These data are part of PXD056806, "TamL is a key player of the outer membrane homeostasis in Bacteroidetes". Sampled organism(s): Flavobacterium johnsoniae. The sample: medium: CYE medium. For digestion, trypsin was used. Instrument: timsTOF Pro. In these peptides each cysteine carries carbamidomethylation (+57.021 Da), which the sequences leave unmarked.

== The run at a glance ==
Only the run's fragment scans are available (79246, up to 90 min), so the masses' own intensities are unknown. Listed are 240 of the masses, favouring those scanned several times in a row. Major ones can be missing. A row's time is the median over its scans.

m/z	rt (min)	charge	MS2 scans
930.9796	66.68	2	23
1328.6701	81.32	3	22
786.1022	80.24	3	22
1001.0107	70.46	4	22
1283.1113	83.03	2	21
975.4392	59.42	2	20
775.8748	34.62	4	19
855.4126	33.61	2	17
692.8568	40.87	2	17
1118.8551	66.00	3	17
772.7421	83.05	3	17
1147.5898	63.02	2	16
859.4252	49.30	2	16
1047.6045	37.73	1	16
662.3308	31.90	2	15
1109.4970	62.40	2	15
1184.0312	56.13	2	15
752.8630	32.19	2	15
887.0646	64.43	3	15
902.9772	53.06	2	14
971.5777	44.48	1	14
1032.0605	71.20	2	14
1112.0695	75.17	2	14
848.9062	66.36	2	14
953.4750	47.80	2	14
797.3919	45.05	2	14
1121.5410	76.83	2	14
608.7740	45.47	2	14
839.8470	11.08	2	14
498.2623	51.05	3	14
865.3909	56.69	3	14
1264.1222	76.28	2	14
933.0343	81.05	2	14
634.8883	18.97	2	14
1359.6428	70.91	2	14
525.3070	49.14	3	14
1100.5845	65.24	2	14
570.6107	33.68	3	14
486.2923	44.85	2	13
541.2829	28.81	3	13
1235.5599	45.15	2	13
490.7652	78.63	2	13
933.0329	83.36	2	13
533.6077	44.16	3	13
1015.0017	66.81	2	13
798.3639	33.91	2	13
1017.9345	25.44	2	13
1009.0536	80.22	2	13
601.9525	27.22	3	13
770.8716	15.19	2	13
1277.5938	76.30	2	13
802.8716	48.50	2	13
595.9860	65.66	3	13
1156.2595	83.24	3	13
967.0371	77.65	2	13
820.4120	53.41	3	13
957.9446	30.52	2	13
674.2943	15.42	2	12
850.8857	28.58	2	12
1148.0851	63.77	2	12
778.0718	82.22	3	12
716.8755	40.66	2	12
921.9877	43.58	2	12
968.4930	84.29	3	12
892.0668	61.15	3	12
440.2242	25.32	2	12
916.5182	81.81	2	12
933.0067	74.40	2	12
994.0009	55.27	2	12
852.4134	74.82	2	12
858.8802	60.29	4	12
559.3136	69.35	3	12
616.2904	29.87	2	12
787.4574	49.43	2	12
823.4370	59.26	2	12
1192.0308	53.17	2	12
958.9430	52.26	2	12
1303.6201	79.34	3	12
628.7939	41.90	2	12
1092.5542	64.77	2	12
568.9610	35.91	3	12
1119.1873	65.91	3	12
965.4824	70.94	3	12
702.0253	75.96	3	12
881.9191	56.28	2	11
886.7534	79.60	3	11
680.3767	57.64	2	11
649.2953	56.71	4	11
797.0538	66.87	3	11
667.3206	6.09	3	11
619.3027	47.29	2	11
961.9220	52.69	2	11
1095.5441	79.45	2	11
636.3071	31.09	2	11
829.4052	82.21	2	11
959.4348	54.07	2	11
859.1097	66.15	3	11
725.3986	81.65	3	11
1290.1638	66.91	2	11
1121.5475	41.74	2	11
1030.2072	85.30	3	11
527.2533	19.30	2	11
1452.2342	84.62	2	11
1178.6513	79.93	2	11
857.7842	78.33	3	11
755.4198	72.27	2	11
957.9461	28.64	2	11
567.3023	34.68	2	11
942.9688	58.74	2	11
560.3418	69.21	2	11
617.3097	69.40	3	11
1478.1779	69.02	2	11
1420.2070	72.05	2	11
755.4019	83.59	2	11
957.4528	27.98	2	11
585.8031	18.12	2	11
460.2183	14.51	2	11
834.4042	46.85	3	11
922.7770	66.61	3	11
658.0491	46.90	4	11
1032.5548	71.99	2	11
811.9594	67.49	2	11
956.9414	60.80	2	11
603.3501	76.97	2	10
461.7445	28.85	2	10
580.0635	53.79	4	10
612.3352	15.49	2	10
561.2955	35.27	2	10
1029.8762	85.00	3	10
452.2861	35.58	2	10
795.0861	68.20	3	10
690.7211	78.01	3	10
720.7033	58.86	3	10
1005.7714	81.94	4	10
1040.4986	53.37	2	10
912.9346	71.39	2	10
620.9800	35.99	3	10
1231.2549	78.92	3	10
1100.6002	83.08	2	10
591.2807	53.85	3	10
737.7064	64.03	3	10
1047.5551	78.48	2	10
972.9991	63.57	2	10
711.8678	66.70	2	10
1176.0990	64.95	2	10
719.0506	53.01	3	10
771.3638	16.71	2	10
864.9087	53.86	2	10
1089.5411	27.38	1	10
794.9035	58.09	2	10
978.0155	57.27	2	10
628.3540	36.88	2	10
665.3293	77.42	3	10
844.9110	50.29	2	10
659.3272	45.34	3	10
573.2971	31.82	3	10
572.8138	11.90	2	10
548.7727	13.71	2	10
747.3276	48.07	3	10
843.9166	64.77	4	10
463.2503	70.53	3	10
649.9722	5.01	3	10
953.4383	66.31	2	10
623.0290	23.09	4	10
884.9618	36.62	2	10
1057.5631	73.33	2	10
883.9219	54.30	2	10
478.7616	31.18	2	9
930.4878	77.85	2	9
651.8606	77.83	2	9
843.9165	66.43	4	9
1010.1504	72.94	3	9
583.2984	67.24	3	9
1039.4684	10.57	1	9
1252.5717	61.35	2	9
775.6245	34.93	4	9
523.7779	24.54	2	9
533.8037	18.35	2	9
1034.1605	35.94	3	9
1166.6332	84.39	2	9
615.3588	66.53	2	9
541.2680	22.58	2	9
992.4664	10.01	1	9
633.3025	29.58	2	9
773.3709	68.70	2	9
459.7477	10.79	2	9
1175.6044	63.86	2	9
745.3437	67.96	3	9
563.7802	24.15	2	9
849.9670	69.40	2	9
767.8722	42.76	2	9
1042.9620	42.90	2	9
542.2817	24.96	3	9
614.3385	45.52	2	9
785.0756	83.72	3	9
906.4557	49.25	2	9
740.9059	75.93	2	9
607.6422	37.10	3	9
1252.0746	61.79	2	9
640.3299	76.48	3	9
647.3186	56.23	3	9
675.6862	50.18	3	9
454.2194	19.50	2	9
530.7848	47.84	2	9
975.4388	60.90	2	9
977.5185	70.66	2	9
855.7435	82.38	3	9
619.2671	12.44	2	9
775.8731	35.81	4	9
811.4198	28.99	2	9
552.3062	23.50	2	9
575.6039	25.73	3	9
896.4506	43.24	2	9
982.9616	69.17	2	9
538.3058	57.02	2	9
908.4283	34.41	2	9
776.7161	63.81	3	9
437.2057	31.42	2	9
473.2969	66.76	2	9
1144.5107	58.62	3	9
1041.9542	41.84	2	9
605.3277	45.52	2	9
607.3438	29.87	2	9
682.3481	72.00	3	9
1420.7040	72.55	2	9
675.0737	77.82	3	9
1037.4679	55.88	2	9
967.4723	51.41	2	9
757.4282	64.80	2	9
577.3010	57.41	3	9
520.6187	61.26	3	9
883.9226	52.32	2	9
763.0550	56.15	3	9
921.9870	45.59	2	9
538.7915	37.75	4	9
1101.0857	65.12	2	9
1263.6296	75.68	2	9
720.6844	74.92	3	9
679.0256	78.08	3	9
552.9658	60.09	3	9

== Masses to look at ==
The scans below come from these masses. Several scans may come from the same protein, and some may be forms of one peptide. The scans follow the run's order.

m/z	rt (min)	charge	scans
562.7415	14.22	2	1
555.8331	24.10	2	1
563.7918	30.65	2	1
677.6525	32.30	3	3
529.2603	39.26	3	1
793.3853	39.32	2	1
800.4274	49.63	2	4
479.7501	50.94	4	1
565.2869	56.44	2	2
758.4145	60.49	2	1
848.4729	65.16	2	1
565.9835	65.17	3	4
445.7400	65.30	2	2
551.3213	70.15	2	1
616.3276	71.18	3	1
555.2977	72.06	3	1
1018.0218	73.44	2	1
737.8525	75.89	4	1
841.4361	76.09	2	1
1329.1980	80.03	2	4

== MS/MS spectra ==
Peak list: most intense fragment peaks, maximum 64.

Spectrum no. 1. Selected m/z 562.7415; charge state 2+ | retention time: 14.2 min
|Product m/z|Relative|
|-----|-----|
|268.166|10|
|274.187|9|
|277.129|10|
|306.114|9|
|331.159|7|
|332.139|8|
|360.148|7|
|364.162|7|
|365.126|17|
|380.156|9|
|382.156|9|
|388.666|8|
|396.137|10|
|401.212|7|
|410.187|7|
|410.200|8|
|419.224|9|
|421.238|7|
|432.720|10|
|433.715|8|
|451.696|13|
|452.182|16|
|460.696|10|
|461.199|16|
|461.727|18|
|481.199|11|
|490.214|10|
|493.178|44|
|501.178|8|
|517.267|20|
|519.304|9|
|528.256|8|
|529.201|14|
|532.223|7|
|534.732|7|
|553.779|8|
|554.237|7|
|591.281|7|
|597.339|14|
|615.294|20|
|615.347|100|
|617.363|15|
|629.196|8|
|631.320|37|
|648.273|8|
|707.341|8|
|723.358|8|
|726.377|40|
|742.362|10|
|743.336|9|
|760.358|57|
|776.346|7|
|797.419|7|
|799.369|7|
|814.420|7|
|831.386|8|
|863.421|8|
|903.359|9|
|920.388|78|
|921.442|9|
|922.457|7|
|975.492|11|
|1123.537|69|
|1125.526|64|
Fragment assignments:
* 274.187 = y2 +VR
* 517.267 = y4 +NE
* 631.320 = y5 +N
* 760.358 = y6 +E
* 920.388 = y7 +C
* 460.696 = y7^2+
* 365.126 = b3 +GFC
* 742.362 = y6-H2O
* 743.336 = y6-NH3
* 903.359 = y7-NH3
* 451.696 = y7-H2O^2+
* 452.182 = y7-NH3^2+
* 554.237 = parent-NH3^2+
Peptide: GFCENNEVR [99%]

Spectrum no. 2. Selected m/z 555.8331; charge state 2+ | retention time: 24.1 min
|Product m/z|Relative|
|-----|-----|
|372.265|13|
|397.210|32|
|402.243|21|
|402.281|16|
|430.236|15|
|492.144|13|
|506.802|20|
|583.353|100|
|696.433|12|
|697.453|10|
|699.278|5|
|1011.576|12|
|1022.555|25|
Fragment assignments:
* 372.265 = y3 +KPK
* 583.353 = y5 +PN
* 696.433 = y6 +L
* 1011.576 = y9 +SDL
* 397.210 = b4-H2O
Peptide: VSDLLPNKPK [90%]

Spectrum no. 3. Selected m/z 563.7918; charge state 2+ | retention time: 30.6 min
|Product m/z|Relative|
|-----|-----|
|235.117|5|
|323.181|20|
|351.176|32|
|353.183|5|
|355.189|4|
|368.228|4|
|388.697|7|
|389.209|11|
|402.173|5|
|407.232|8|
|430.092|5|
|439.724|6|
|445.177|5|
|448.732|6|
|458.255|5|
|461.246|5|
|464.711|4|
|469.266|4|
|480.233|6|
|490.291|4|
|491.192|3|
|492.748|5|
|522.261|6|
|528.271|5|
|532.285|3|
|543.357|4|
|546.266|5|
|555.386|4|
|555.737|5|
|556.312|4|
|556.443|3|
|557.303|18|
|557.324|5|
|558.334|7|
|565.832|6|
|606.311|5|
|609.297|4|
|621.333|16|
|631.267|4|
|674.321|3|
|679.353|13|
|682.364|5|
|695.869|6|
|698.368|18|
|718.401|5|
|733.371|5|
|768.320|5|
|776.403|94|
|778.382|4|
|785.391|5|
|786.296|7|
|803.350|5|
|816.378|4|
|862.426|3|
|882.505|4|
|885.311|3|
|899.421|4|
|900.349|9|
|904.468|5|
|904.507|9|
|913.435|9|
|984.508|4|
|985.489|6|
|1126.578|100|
Fragment assignments:
* 461.246 = y5
* 532.285 = y6 +A
* 679.353 = y7 +F
* 776.403 = y8 +P
* 984.508 = y10 +AH
* 492.748 = y10^2+
* 528.271 = y11^2+ +A
* 351.176 = b4
* 323.181 = a4
* 1126.578 = parent
Peptide: AAAHPFAATGGR [99%]

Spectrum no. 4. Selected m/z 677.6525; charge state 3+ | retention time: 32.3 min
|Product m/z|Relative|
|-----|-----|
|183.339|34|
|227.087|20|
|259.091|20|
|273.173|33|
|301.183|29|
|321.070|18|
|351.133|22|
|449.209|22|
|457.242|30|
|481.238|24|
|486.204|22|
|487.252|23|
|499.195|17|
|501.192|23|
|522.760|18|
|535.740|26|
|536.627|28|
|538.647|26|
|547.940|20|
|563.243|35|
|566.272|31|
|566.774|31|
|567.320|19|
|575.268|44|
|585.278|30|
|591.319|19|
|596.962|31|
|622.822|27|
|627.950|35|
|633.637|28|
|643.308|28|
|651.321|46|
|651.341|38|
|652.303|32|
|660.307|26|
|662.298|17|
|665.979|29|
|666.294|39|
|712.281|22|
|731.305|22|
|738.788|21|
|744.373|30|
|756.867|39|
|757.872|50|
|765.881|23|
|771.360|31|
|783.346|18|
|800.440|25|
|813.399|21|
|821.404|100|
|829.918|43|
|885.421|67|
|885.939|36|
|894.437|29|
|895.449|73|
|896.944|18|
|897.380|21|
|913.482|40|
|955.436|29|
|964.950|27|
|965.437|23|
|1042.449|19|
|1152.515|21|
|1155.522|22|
Fragment assignments:
* 913.482 = y9
* 457.242 = y9^2+
* 522.760 = y10^2+ +M
* 566.272 = y11^2+ +S
* 622.822 = y12^2+ +L
* 651.321 = y13^2+ +G
* 765.881 = y15^2+ +QT
* 829.918 = y16^2+ +Q
* 894.437 = y17^2+ +E
* 501.192 = b4
* 301.183 = y3-H2O
* 895.449 = y9-H2O
* 756.867 = y15-H2O^2+
* 821.404 = y16-NH3^2+
* 885.421 = y17-H2O^2+
* 712.281 = b6-H2O
* 481.238 = internal-HTEI
* 566.774 = y11^2+ M+1
Peptide: NEEQQTGLSMGGHTEITAK [90%]

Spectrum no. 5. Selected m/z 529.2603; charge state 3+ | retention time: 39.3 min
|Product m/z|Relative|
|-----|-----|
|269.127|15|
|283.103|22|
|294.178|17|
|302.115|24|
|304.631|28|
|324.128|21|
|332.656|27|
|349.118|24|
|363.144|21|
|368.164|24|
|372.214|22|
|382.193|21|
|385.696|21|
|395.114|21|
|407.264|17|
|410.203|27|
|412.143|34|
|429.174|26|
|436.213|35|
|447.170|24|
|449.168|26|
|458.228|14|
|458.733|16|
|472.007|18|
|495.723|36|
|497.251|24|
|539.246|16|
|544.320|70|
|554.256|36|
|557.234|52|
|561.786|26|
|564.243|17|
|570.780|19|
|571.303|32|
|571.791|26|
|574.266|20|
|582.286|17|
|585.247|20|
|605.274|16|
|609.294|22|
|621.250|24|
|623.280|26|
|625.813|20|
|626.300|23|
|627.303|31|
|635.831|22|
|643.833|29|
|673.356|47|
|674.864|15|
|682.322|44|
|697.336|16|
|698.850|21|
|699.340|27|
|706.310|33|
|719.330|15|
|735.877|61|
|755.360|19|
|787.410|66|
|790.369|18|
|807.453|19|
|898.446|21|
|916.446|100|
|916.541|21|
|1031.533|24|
Fragment assignments:
* 294.178 = y2 +FK
* 407.264 = y3 +I
* 544.320 = y4 +H
* 673.356 = y5 +E
* 787.410 = y6 +N
* 916.446 = y7 +E
* 458.733 = y7^2+
* 735.877 = y12^2+
* 429.174 = b4
* 557.234 = b5 +Q
* 385.696 = y6-NH3^2+
* 898.446 = y7-H2O
* 570.780 = y9-NH3^2+
* 698.850 = y11-NH3^2+
* 283.103 = b3-H2O
* 412.143 = b4-NH3
Peptide: N(deam)GQQQIENEHIFK [90%]; alternatively NGQQ(deam)QIENEHIFK [10%]
The site of the modification is ambiguous.

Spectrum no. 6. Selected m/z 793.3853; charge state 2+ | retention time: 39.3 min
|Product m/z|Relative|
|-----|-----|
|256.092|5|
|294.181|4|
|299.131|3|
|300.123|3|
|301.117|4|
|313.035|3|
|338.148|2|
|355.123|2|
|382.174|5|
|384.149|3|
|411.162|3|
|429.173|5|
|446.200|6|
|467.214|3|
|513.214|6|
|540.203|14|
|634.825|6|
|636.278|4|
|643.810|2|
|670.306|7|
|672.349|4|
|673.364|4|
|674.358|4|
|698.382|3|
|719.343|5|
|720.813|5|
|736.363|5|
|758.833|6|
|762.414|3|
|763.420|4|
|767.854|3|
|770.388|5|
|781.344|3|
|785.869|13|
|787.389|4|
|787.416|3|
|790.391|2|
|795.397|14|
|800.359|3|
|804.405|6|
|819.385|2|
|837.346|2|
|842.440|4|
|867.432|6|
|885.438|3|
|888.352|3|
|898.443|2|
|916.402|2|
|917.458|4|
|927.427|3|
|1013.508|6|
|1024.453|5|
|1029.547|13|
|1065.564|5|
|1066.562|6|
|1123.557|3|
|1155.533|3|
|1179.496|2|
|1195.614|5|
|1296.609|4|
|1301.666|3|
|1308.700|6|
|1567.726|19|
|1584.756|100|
Fragment assignments:
* 294.181 = y2 +FK
* 673.364 = y5 +EHI
* 787.416 = y6 +N
* 1029.547 = y8 +IE
* 643.810 = y10^2+ +Q(deam)Q
* 736.363 = y12^2+ +GQ
* 429.173 = b4
* 670.306 = b6 +QI
* 1179.496 = b10
* 770.388 = y6-NH3
* 898.443 = y7-H2O
* 634.825 = y10-H2O^2+
* 411.162 = b4-H2O
* 540.203 = b5-NH3
* 781.344 = b7-H2O
* 1024.453 = b9-H2O
Peptide: NGQQ(deam)QIENEHIFK [40%]; alternatively NGQ(deam)QQIENEHIFK [30%]; alternatively N(deam)GQQQIENEHIFK [15%]
The site of the modification is ambiguous.

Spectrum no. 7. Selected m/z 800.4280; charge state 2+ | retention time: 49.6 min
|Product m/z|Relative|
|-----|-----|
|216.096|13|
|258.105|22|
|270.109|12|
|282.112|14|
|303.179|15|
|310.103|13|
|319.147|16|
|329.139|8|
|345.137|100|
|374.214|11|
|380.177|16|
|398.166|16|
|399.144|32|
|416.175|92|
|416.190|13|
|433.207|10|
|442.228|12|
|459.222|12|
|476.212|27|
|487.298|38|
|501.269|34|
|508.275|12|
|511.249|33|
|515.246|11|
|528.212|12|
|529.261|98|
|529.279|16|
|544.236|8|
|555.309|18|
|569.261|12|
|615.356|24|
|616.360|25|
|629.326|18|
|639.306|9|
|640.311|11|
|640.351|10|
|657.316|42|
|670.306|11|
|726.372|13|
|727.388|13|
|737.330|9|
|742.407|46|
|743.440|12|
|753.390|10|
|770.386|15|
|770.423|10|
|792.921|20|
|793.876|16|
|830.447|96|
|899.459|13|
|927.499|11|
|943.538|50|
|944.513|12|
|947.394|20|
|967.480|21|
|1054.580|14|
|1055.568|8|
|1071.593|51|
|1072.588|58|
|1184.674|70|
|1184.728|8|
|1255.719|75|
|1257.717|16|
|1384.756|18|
Fragment assignments:
* 303.179 = y2 +QR
* 374.214 = y3 +A
* 487.298 = y4 +L
* 615.356 = y5 +Q
* 830.447 = y7 +SQ
* 943.538 = y8 +L
* 1071.593 = y9 +Q
* 1184.674 = y10 +I
* 1255.719 = y11 +A
* 1384.756 = y12 +E
* 216.096 = b2 +SQ
* 345.137 = b3 +E
* 416.175 = b4 +A
* 529.261 = b5 +I
* 657.316 = b6 +Q
* 1054.580 = y9-NH3
* 398.166 = b4-H2O
* 399.144 = b4-NH3
* 511.249 = b5-H2O
* 639.306 = b6-H2O
* 753.390 = b7-NH3
* 967.480 = b9-H2O
* 501.269 = a5
* 629.326 = a6
* 442.228 = internal-QEAI
* 1072.588 = y9 M+1
Peptide: SQEAIQLSQQLAQR [99%]

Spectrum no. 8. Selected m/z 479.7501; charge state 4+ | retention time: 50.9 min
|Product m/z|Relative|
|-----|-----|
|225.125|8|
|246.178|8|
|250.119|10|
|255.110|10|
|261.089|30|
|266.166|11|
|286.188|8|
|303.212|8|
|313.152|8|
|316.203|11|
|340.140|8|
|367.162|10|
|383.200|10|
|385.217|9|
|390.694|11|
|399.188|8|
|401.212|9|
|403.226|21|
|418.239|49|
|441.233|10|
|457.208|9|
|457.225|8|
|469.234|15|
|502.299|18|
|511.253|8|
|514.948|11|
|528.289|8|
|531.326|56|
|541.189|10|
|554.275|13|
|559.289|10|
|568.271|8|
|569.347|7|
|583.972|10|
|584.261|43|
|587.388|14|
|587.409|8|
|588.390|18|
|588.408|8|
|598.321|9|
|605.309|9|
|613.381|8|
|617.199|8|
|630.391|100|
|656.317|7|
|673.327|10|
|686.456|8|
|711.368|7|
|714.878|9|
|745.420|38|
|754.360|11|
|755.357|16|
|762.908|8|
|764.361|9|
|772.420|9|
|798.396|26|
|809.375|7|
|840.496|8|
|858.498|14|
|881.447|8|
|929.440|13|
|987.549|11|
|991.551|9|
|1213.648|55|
Fragment assignments:
* 303.212 = y2 +RK
* 418.239 = y3 +D
* 531.326 = y4 +L
* 266.166 = y4^2+
* 630.391 = y5 +V
* 745.420 = y6 +D
* 858.498 = y7 +L
* 987.549 = y8 +E
* 1213.648 = y10 +PE
* 714.878 = y12^2+ +SK
* 514.948 = y13^3+ +N
* 261.089 = b2 +ME
* 929.440 = b8
* 286.188 = y2-NH3
* 401.212 = y3-NH3
* 840.496 = y7-H2O
* 598.321 = y10-H2O^2+
* 762.908 = y13-H2O^2+
* 798.396 = b14-H2O^2+
* 385.217 = internal-LDR
* 457.225 = internal-ELDV
Peptide: MEINSKPEELDVLDRK [99%]

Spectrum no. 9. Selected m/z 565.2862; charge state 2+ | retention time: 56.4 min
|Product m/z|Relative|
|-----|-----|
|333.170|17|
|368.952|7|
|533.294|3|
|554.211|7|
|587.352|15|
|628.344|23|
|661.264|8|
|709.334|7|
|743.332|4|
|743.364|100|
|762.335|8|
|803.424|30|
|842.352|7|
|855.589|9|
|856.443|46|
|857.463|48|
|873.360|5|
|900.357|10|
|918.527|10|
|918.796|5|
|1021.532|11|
Fragment assignments:
* 628.344 = y6
* 743.364 = y7 +D
* 856.443 = y8 +I
Peptide: SWIDGGLEPR [90%]

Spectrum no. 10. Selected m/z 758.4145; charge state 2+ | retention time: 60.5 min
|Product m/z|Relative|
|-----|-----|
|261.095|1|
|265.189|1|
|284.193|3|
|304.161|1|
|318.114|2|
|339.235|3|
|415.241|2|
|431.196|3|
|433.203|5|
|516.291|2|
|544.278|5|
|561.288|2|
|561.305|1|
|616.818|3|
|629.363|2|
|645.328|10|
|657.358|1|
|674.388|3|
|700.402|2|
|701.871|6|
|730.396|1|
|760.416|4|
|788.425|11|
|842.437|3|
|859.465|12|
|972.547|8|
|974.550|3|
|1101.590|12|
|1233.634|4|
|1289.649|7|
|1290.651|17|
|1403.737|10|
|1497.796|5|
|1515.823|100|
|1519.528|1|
Fragment assignments:
* 304.161 = y2 +ER
* 433.203 = y3 +E
* 674.388 = y5 +LK
* 788.425 = y6 +N
* 859.465 = y7 +A
* 972.547 = y8 +L
* 1101.590 = y9 +E
* 616.818 = y10^2+ +M
* 1289.649 = y11 +G
* 645.328 = y11^2+
* 701.871 = y12^2+ +L
* 284.193 = b3 +ILG
* 415.241 = b4 +M
* 544.278 = b5 +E
* 657.358 = b6 +L
* 842.437 = b8 +AN
* 1515.823 = parent
* 318.114 = internal-GME
* 431.196 = internal-LGME
Peptide: ILGMELANLKEER [99%]

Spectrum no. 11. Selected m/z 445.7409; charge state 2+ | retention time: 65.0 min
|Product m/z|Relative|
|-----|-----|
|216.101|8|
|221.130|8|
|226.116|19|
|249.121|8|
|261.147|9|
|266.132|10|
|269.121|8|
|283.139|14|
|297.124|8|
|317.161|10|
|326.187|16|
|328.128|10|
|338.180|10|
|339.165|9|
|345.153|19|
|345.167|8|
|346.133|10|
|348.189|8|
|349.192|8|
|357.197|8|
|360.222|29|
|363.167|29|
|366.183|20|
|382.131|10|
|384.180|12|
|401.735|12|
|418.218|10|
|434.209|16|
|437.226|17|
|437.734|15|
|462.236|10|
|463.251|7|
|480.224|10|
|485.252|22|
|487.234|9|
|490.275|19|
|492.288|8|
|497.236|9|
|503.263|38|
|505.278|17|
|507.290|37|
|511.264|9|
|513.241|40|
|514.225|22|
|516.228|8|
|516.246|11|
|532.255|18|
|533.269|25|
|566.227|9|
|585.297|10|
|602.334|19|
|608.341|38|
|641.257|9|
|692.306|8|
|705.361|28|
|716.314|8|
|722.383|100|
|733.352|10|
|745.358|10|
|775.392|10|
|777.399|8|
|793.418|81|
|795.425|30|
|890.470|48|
Fragment assignments: none made
Peptide: no confident match

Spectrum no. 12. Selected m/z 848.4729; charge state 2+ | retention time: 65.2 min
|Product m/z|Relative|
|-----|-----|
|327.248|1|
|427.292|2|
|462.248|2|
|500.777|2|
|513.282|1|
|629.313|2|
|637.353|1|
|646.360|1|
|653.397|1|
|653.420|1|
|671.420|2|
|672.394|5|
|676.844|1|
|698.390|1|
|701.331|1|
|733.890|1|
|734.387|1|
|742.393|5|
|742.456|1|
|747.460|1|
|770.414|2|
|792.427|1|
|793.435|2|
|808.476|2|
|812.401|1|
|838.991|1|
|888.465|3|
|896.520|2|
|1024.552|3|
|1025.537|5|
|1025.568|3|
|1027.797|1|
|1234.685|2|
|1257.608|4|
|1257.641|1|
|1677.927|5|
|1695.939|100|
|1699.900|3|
Fragment assignments:
* 462.248 = y4
* 672.394 = y6 +PL
* 888.465 = y8 +SE
* 1025.537 = y9 +H
* 1257.608 = y11 +TM
* 629.313 = y11^2+
* 742.393 = y13^2+ +LL
* 671.420 = b6
* 808.476 = b7 +H
* 1024.552 = b9 +SE
* 1234.685 = b11 +PL
* 676.844 = y12-H2O^2+
* 733.890 = y13-NH3^2+
* 653.397 = b6-H2O
* 1695.939 = parent
* 427.292 = internal-VLLT
* 734.387 = y13-NH3^2+ M+1
Peptide: IVLLTMHSEPLTVDK [90%]

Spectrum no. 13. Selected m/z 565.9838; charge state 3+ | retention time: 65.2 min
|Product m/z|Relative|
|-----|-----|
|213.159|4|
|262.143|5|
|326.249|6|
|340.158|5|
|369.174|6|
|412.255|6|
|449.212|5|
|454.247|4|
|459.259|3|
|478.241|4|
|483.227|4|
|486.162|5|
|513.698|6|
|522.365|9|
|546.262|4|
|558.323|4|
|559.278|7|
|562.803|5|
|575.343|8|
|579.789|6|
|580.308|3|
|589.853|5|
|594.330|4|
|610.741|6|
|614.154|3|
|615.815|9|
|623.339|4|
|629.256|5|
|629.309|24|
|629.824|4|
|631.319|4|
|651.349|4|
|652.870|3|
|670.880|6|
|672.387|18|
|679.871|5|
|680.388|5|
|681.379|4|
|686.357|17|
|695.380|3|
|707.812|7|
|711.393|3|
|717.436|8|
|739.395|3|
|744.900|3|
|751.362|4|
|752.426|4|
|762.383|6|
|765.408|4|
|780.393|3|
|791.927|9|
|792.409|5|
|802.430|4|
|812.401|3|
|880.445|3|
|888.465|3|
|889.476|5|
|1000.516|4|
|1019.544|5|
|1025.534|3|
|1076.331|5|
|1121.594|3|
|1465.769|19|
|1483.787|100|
Same neutral mass as scan 12, at another charge and at about the same time. The peaks in common include scan 12's y6, y8, y9 and y11^2+.
Fragment assignments:
* 262.143 = y2 +DK
* 575.343 = y5 +LTV
* 672.387 = y6 +P
* 888.465 = y8 +SE
* 1025.534 = y9 +H
* 629.309 = y11^2+ +TM
* 1483.787 = y13 +LL
* 791.927 = y14^2+ +V
* 213.159 = b2 +IV
* 326.249 = b3 +L
* 1121.594 = b10
* 558.323 = y5-NH3
* 1465.769 = y13-H2O
* 522.365 = b5-H2O
* 459.259 = internal-LLTM
Peptide: IVLLTMHSEPLTVDK [99%]

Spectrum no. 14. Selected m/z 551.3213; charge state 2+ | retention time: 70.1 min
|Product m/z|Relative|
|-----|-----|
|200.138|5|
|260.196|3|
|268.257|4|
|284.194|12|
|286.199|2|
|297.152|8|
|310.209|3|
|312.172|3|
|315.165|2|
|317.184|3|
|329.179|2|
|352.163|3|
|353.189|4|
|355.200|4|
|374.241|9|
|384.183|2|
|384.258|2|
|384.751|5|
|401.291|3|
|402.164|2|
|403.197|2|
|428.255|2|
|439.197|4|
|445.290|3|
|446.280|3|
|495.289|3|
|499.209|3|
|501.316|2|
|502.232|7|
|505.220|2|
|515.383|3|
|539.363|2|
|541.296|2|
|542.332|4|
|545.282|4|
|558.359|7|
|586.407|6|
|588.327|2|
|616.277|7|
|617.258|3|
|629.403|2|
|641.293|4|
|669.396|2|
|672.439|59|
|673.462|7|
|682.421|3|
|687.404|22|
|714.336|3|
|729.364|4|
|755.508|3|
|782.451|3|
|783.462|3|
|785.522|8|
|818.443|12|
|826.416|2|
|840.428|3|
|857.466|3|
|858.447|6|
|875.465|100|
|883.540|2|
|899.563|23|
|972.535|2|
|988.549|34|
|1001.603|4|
Compared with scan 10, this peptide measures about 414.19 Da lighter. The peaks in common include scan 10's b3. Moved by the same mass: scan 10's y5 to 260.196 (y2 here), y6 to 374.241 (y3 here), y8 to 558.359 (y5 here), y9 to 687.404 (y6 here), y11 to 875.465 (y8 here).
Fragment assignments:
* 260.196 = y2 +LK
* 374.241 = y3 +N
* 558.359 = y5 +LA
* 687.404 = y6 +E
* 818.443 = y7 +M
* 875.465 = y8 +G
* 988.549 = y9 +L
* 284.194 = b3 +ILG
* 428.255 = y4-NH3
* 669.396 = y6-H2O
* 858.447 = y8-NH3
Peptide: ILGMELANLK [99%]
Probably co-isolated: VTNISAILLR/2 at m/z 550.35, with b3 315.165, y6 672.439, y7 785.522, y8 899.563

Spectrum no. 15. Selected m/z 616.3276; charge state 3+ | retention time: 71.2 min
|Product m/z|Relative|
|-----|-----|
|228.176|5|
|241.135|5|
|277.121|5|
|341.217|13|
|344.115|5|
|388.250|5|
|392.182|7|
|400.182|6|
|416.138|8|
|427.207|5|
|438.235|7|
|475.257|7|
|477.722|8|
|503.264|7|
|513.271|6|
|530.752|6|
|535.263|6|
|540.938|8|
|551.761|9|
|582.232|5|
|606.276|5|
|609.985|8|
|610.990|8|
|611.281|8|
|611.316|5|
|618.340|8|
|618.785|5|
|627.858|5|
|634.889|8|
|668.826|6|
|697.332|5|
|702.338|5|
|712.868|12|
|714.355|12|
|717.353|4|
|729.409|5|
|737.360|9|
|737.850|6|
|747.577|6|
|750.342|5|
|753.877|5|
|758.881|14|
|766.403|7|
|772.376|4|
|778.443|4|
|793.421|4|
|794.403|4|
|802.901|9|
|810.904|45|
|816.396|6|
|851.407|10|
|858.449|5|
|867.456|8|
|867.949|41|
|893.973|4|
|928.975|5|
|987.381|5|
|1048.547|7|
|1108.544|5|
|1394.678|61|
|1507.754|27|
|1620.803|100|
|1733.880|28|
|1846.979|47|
Fragment assignments:
* 438.235 = y4
* 714.355 = y6 +FE
* 851.407 = y7 +H
* 1108.544 = y9 +KE
* 611.316 = y10^2+ +L
* 668.826 = y11^2+ +D
* 697.332 = y12^2+ +G
* 753.877 = y13^2+ +L
* 1620.803 = y14 +N
* 810.904 = y14^2+
* 540.938 = y14^3+
* 1733.880 = y15 +L
* 867.456 = y15^2+
* 341.217 = b3 +ILN
* 858.449 = y15-H2O^2+
* 1846.979 = parent
* 400.182 = internal-NLGD
Peptide: ILNLGDLKEHFEGFSK [99%]

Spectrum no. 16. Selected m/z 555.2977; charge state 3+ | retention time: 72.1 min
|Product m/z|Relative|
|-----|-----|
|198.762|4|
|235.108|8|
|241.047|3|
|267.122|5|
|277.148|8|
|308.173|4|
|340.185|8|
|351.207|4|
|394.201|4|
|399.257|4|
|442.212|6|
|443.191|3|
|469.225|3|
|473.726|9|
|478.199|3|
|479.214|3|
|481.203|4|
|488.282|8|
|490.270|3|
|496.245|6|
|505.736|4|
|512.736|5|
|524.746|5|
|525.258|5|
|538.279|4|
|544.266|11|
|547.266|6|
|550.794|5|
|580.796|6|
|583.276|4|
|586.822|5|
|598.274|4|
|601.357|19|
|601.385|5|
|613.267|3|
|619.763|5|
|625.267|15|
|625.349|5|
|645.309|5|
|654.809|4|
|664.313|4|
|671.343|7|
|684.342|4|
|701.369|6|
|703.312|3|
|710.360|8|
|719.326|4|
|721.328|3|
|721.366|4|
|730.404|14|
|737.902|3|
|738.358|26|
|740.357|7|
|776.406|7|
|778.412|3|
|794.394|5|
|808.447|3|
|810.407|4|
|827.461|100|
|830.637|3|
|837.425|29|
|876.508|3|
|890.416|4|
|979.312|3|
Fragment assignments:
* 488.282 = y4
* 601.357 = y5 +I
* 730.404 = y6 +E
* 827.461 = y7 +P
* 478.199 = b4
* 625.267 = b5 +F
* 738.358 = b6 +I
* 837.425 = b7 +V
* 721.328 = b6-NH3
* 710.360 = a6
* 340.185 = internal-PEI
* 469.225 = internal-PEIE
Peptide: HQPDFIVPEIEAIR [99%]

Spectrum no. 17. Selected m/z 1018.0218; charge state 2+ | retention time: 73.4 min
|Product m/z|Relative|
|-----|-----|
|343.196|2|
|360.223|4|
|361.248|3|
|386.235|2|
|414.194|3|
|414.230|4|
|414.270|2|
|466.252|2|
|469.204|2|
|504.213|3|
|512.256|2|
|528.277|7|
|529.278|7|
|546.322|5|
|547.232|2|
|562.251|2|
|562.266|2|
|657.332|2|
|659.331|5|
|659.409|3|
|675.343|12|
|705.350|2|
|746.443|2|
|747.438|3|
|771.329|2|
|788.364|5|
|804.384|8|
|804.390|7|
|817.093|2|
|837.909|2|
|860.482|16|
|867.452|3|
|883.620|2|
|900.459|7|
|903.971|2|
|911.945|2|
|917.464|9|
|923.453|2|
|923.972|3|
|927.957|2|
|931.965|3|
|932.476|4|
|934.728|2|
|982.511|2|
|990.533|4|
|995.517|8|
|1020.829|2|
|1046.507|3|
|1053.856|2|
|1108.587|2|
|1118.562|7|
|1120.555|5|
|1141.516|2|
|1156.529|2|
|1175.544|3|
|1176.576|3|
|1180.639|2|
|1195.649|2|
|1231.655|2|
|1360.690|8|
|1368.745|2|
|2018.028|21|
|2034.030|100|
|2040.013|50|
Fragment assignments:
* 361.248 = y3 +ITK
* 546.322 = y5 +NA
* 659.409 = y6 +L
* 746.443 = y7 +S
* 860.482 = y8 +N
* 1118.562 = y10 +EE
* 1231.655 = y11 +I
* 1360.690 = y12 +E
* 931.965 = y16^2+
* 982.511 = y17^2+ +T
* 414.230 = b4
* 528.277 = b5 +N
* 675.343 = b6 +F
* 804.390 = b7 +E
* 917.464 = b8 +I
* 1046.507 = b9 +E
* 1175.544 = b10 +E
* 414.270 = y4-H2O
* 923.453 = y16-NH3^2+
* 657.332 = b6-H2O
* 900.459 = b8-NH3
* 386.235 = a4
* 343.196 = internal-TQL
Peptide: ATQLNFEIEENSLNAITK [99%]

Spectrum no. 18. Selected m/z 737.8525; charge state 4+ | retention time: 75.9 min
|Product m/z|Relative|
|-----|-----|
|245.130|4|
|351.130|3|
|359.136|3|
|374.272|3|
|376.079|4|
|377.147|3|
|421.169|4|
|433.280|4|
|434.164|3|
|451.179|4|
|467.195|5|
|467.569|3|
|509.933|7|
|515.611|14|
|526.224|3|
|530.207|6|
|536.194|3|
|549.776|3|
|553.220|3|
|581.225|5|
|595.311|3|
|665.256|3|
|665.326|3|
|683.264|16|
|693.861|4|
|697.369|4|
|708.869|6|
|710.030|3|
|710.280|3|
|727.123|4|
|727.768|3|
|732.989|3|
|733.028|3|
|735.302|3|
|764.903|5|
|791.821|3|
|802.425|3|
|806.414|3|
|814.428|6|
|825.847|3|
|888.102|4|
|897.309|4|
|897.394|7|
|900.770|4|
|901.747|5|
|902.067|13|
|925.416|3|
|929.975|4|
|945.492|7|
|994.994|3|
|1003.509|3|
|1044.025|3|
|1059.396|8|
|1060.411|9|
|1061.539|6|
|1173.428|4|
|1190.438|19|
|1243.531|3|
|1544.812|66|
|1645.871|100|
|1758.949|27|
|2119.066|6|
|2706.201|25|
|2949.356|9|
Fragment assignments:
* 1544.812 = y13
* 515.611 = y13^3+
* 1645.871 = y14 +T
* 1758.949 = y15 +I
* 945.492 = y16^2+ +M
* 2119.066 = y18 +ND
* 536.194 = b5
* 683.264 = b6 +F
* 1059.396 = b9 +FND
* 1190.438 = b10 +M
* 814.428 = y14-H2O^2+
* 665.256 = b6-H2O
* 1173.428 = b10-NH3
* 245.130 = internal-MI
* 377.147 = internal-FND
Peptide: AYDEGFFNDMITPFNGLEKDNNLRK [90%]

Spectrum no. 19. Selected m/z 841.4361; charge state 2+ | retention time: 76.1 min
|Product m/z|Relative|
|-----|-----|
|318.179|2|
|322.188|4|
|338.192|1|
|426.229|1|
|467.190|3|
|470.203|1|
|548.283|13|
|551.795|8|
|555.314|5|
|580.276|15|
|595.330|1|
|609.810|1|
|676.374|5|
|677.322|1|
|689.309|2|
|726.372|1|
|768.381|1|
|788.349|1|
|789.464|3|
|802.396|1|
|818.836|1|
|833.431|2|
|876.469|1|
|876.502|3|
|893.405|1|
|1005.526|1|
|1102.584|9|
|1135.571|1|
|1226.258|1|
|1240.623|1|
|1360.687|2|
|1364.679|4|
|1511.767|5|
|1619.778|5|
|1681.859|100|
Fragment assignments: none made
Peptide: unknown

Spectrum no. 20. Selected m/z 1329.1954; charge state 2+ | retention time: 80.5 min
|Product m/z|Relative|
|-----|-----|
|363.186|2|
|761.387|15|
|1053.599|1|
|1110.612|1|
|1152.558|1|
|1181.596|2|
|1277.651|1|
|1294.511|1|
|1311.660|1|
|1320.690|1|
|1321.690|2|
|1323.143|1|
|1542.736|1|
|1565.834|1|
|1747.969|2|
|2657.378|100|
Fragment assignments:
* 363.186 = y3 +SEK
* 761.387 = y7
* 1053.599 = b11
* 1110.612 = b12 +G
* 1320.690 = parent-NH3^2+
* 2657.378 = parent
Peptide: IALGQIESGIAGGVDSISDIPMAVSEK [60%]

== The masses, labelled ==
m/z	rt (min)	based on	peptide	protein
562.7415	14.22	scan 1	GFCENNEVR	fumarylacetoacetase (A0A1M6V0W7)
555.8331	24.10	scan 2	VSDLLPNKPK	Polynucleotide adenylyltransferase/metal dependent phosphohydrolase (A5FA68)
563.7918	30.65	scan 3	AAAHPFAATGGR	3-ketoacyl-CoA thiolase (A5FEN3)
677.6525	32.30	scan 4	NEEQQTGLSMGGHTEITAK	3-ketoacyl-CoA thiolase (A5FEN3)
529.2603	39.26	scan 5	N(deam)GQQQIENEHIFK (site uncertain)	clpB
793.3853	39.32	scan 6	NGQQ(deam)QIENEHIFK (site uncertain)	clpB
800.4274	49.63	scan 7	SQEAIQLSQQLAQR	clpB
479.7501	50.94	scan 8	MEINSKPEELDVLDRK	clpB
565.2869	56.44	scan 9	SWIDGGLEPR	metG
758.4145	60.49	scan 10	ILGMELANLKEER	clpB
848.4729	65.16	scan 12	IVLLTMHSEPLTVDK	Response regulator receiver protein (A5FI58)
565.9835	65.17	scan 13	IVLLTMHSEPLTVDK	Response regulator receiver protein (A5FI58)
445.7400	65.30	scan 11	unlabelled	-
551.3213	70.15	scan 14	ILGMELANLK	clpB
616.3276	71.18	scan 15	ILNLGDLKEHFEGFSK	metG
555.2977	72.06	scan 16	HQPDFIVPEIEAIR	purT
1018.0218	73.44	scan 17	ATQLNFEIEENSLNAITK	Polynucleotide adenylyltransferase/metal dependent phosphohydrolase (A5FA68)
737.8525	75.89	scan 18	AYDEGFFNDMITPFNGLEKDNNLRK	3-ketoacyl-CoA thiolase (A5FEN3)
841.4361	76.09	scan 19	unlabelled	-
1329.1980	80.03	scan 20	IALGQIESGIAGGVDSISDIPMAVSEK (uncertain)	3-ketoacyl-CoA thiolase (A5FEN3), if the peptide is right

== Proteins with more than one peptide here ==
- Scans 2 and 17: 2 peptides of Polynucleotide adenylyltransferase/metal dependent phosphohydrolase (Fjoh_4906, A5FA68). These scans cover residues 83-92 and 200-217 of its 495 residues.
- Scans 3, 4 and 18: 3 peptides of 3-ketoacyl-CoA thiolase (Fjoh_3321, A5FEN3). These scans cover residues 170-188, 211-235 and 380-391 of its 426 residues. Scan 20 may belong here too.
- Scans 5, 6, 7, 8, 10 and 14: 5 peptides of Chaperone protein ClpB (clpB, A5FED1). These scans cover residues 10-36, 401-416 and 438-450 of its 867 residues.
- Scans 9 and 15: 2 peptides of Methionine--tRNA ligase (metG, A5FLM7). These scans cover residues 225-234 and 512-527 of its 711 residues.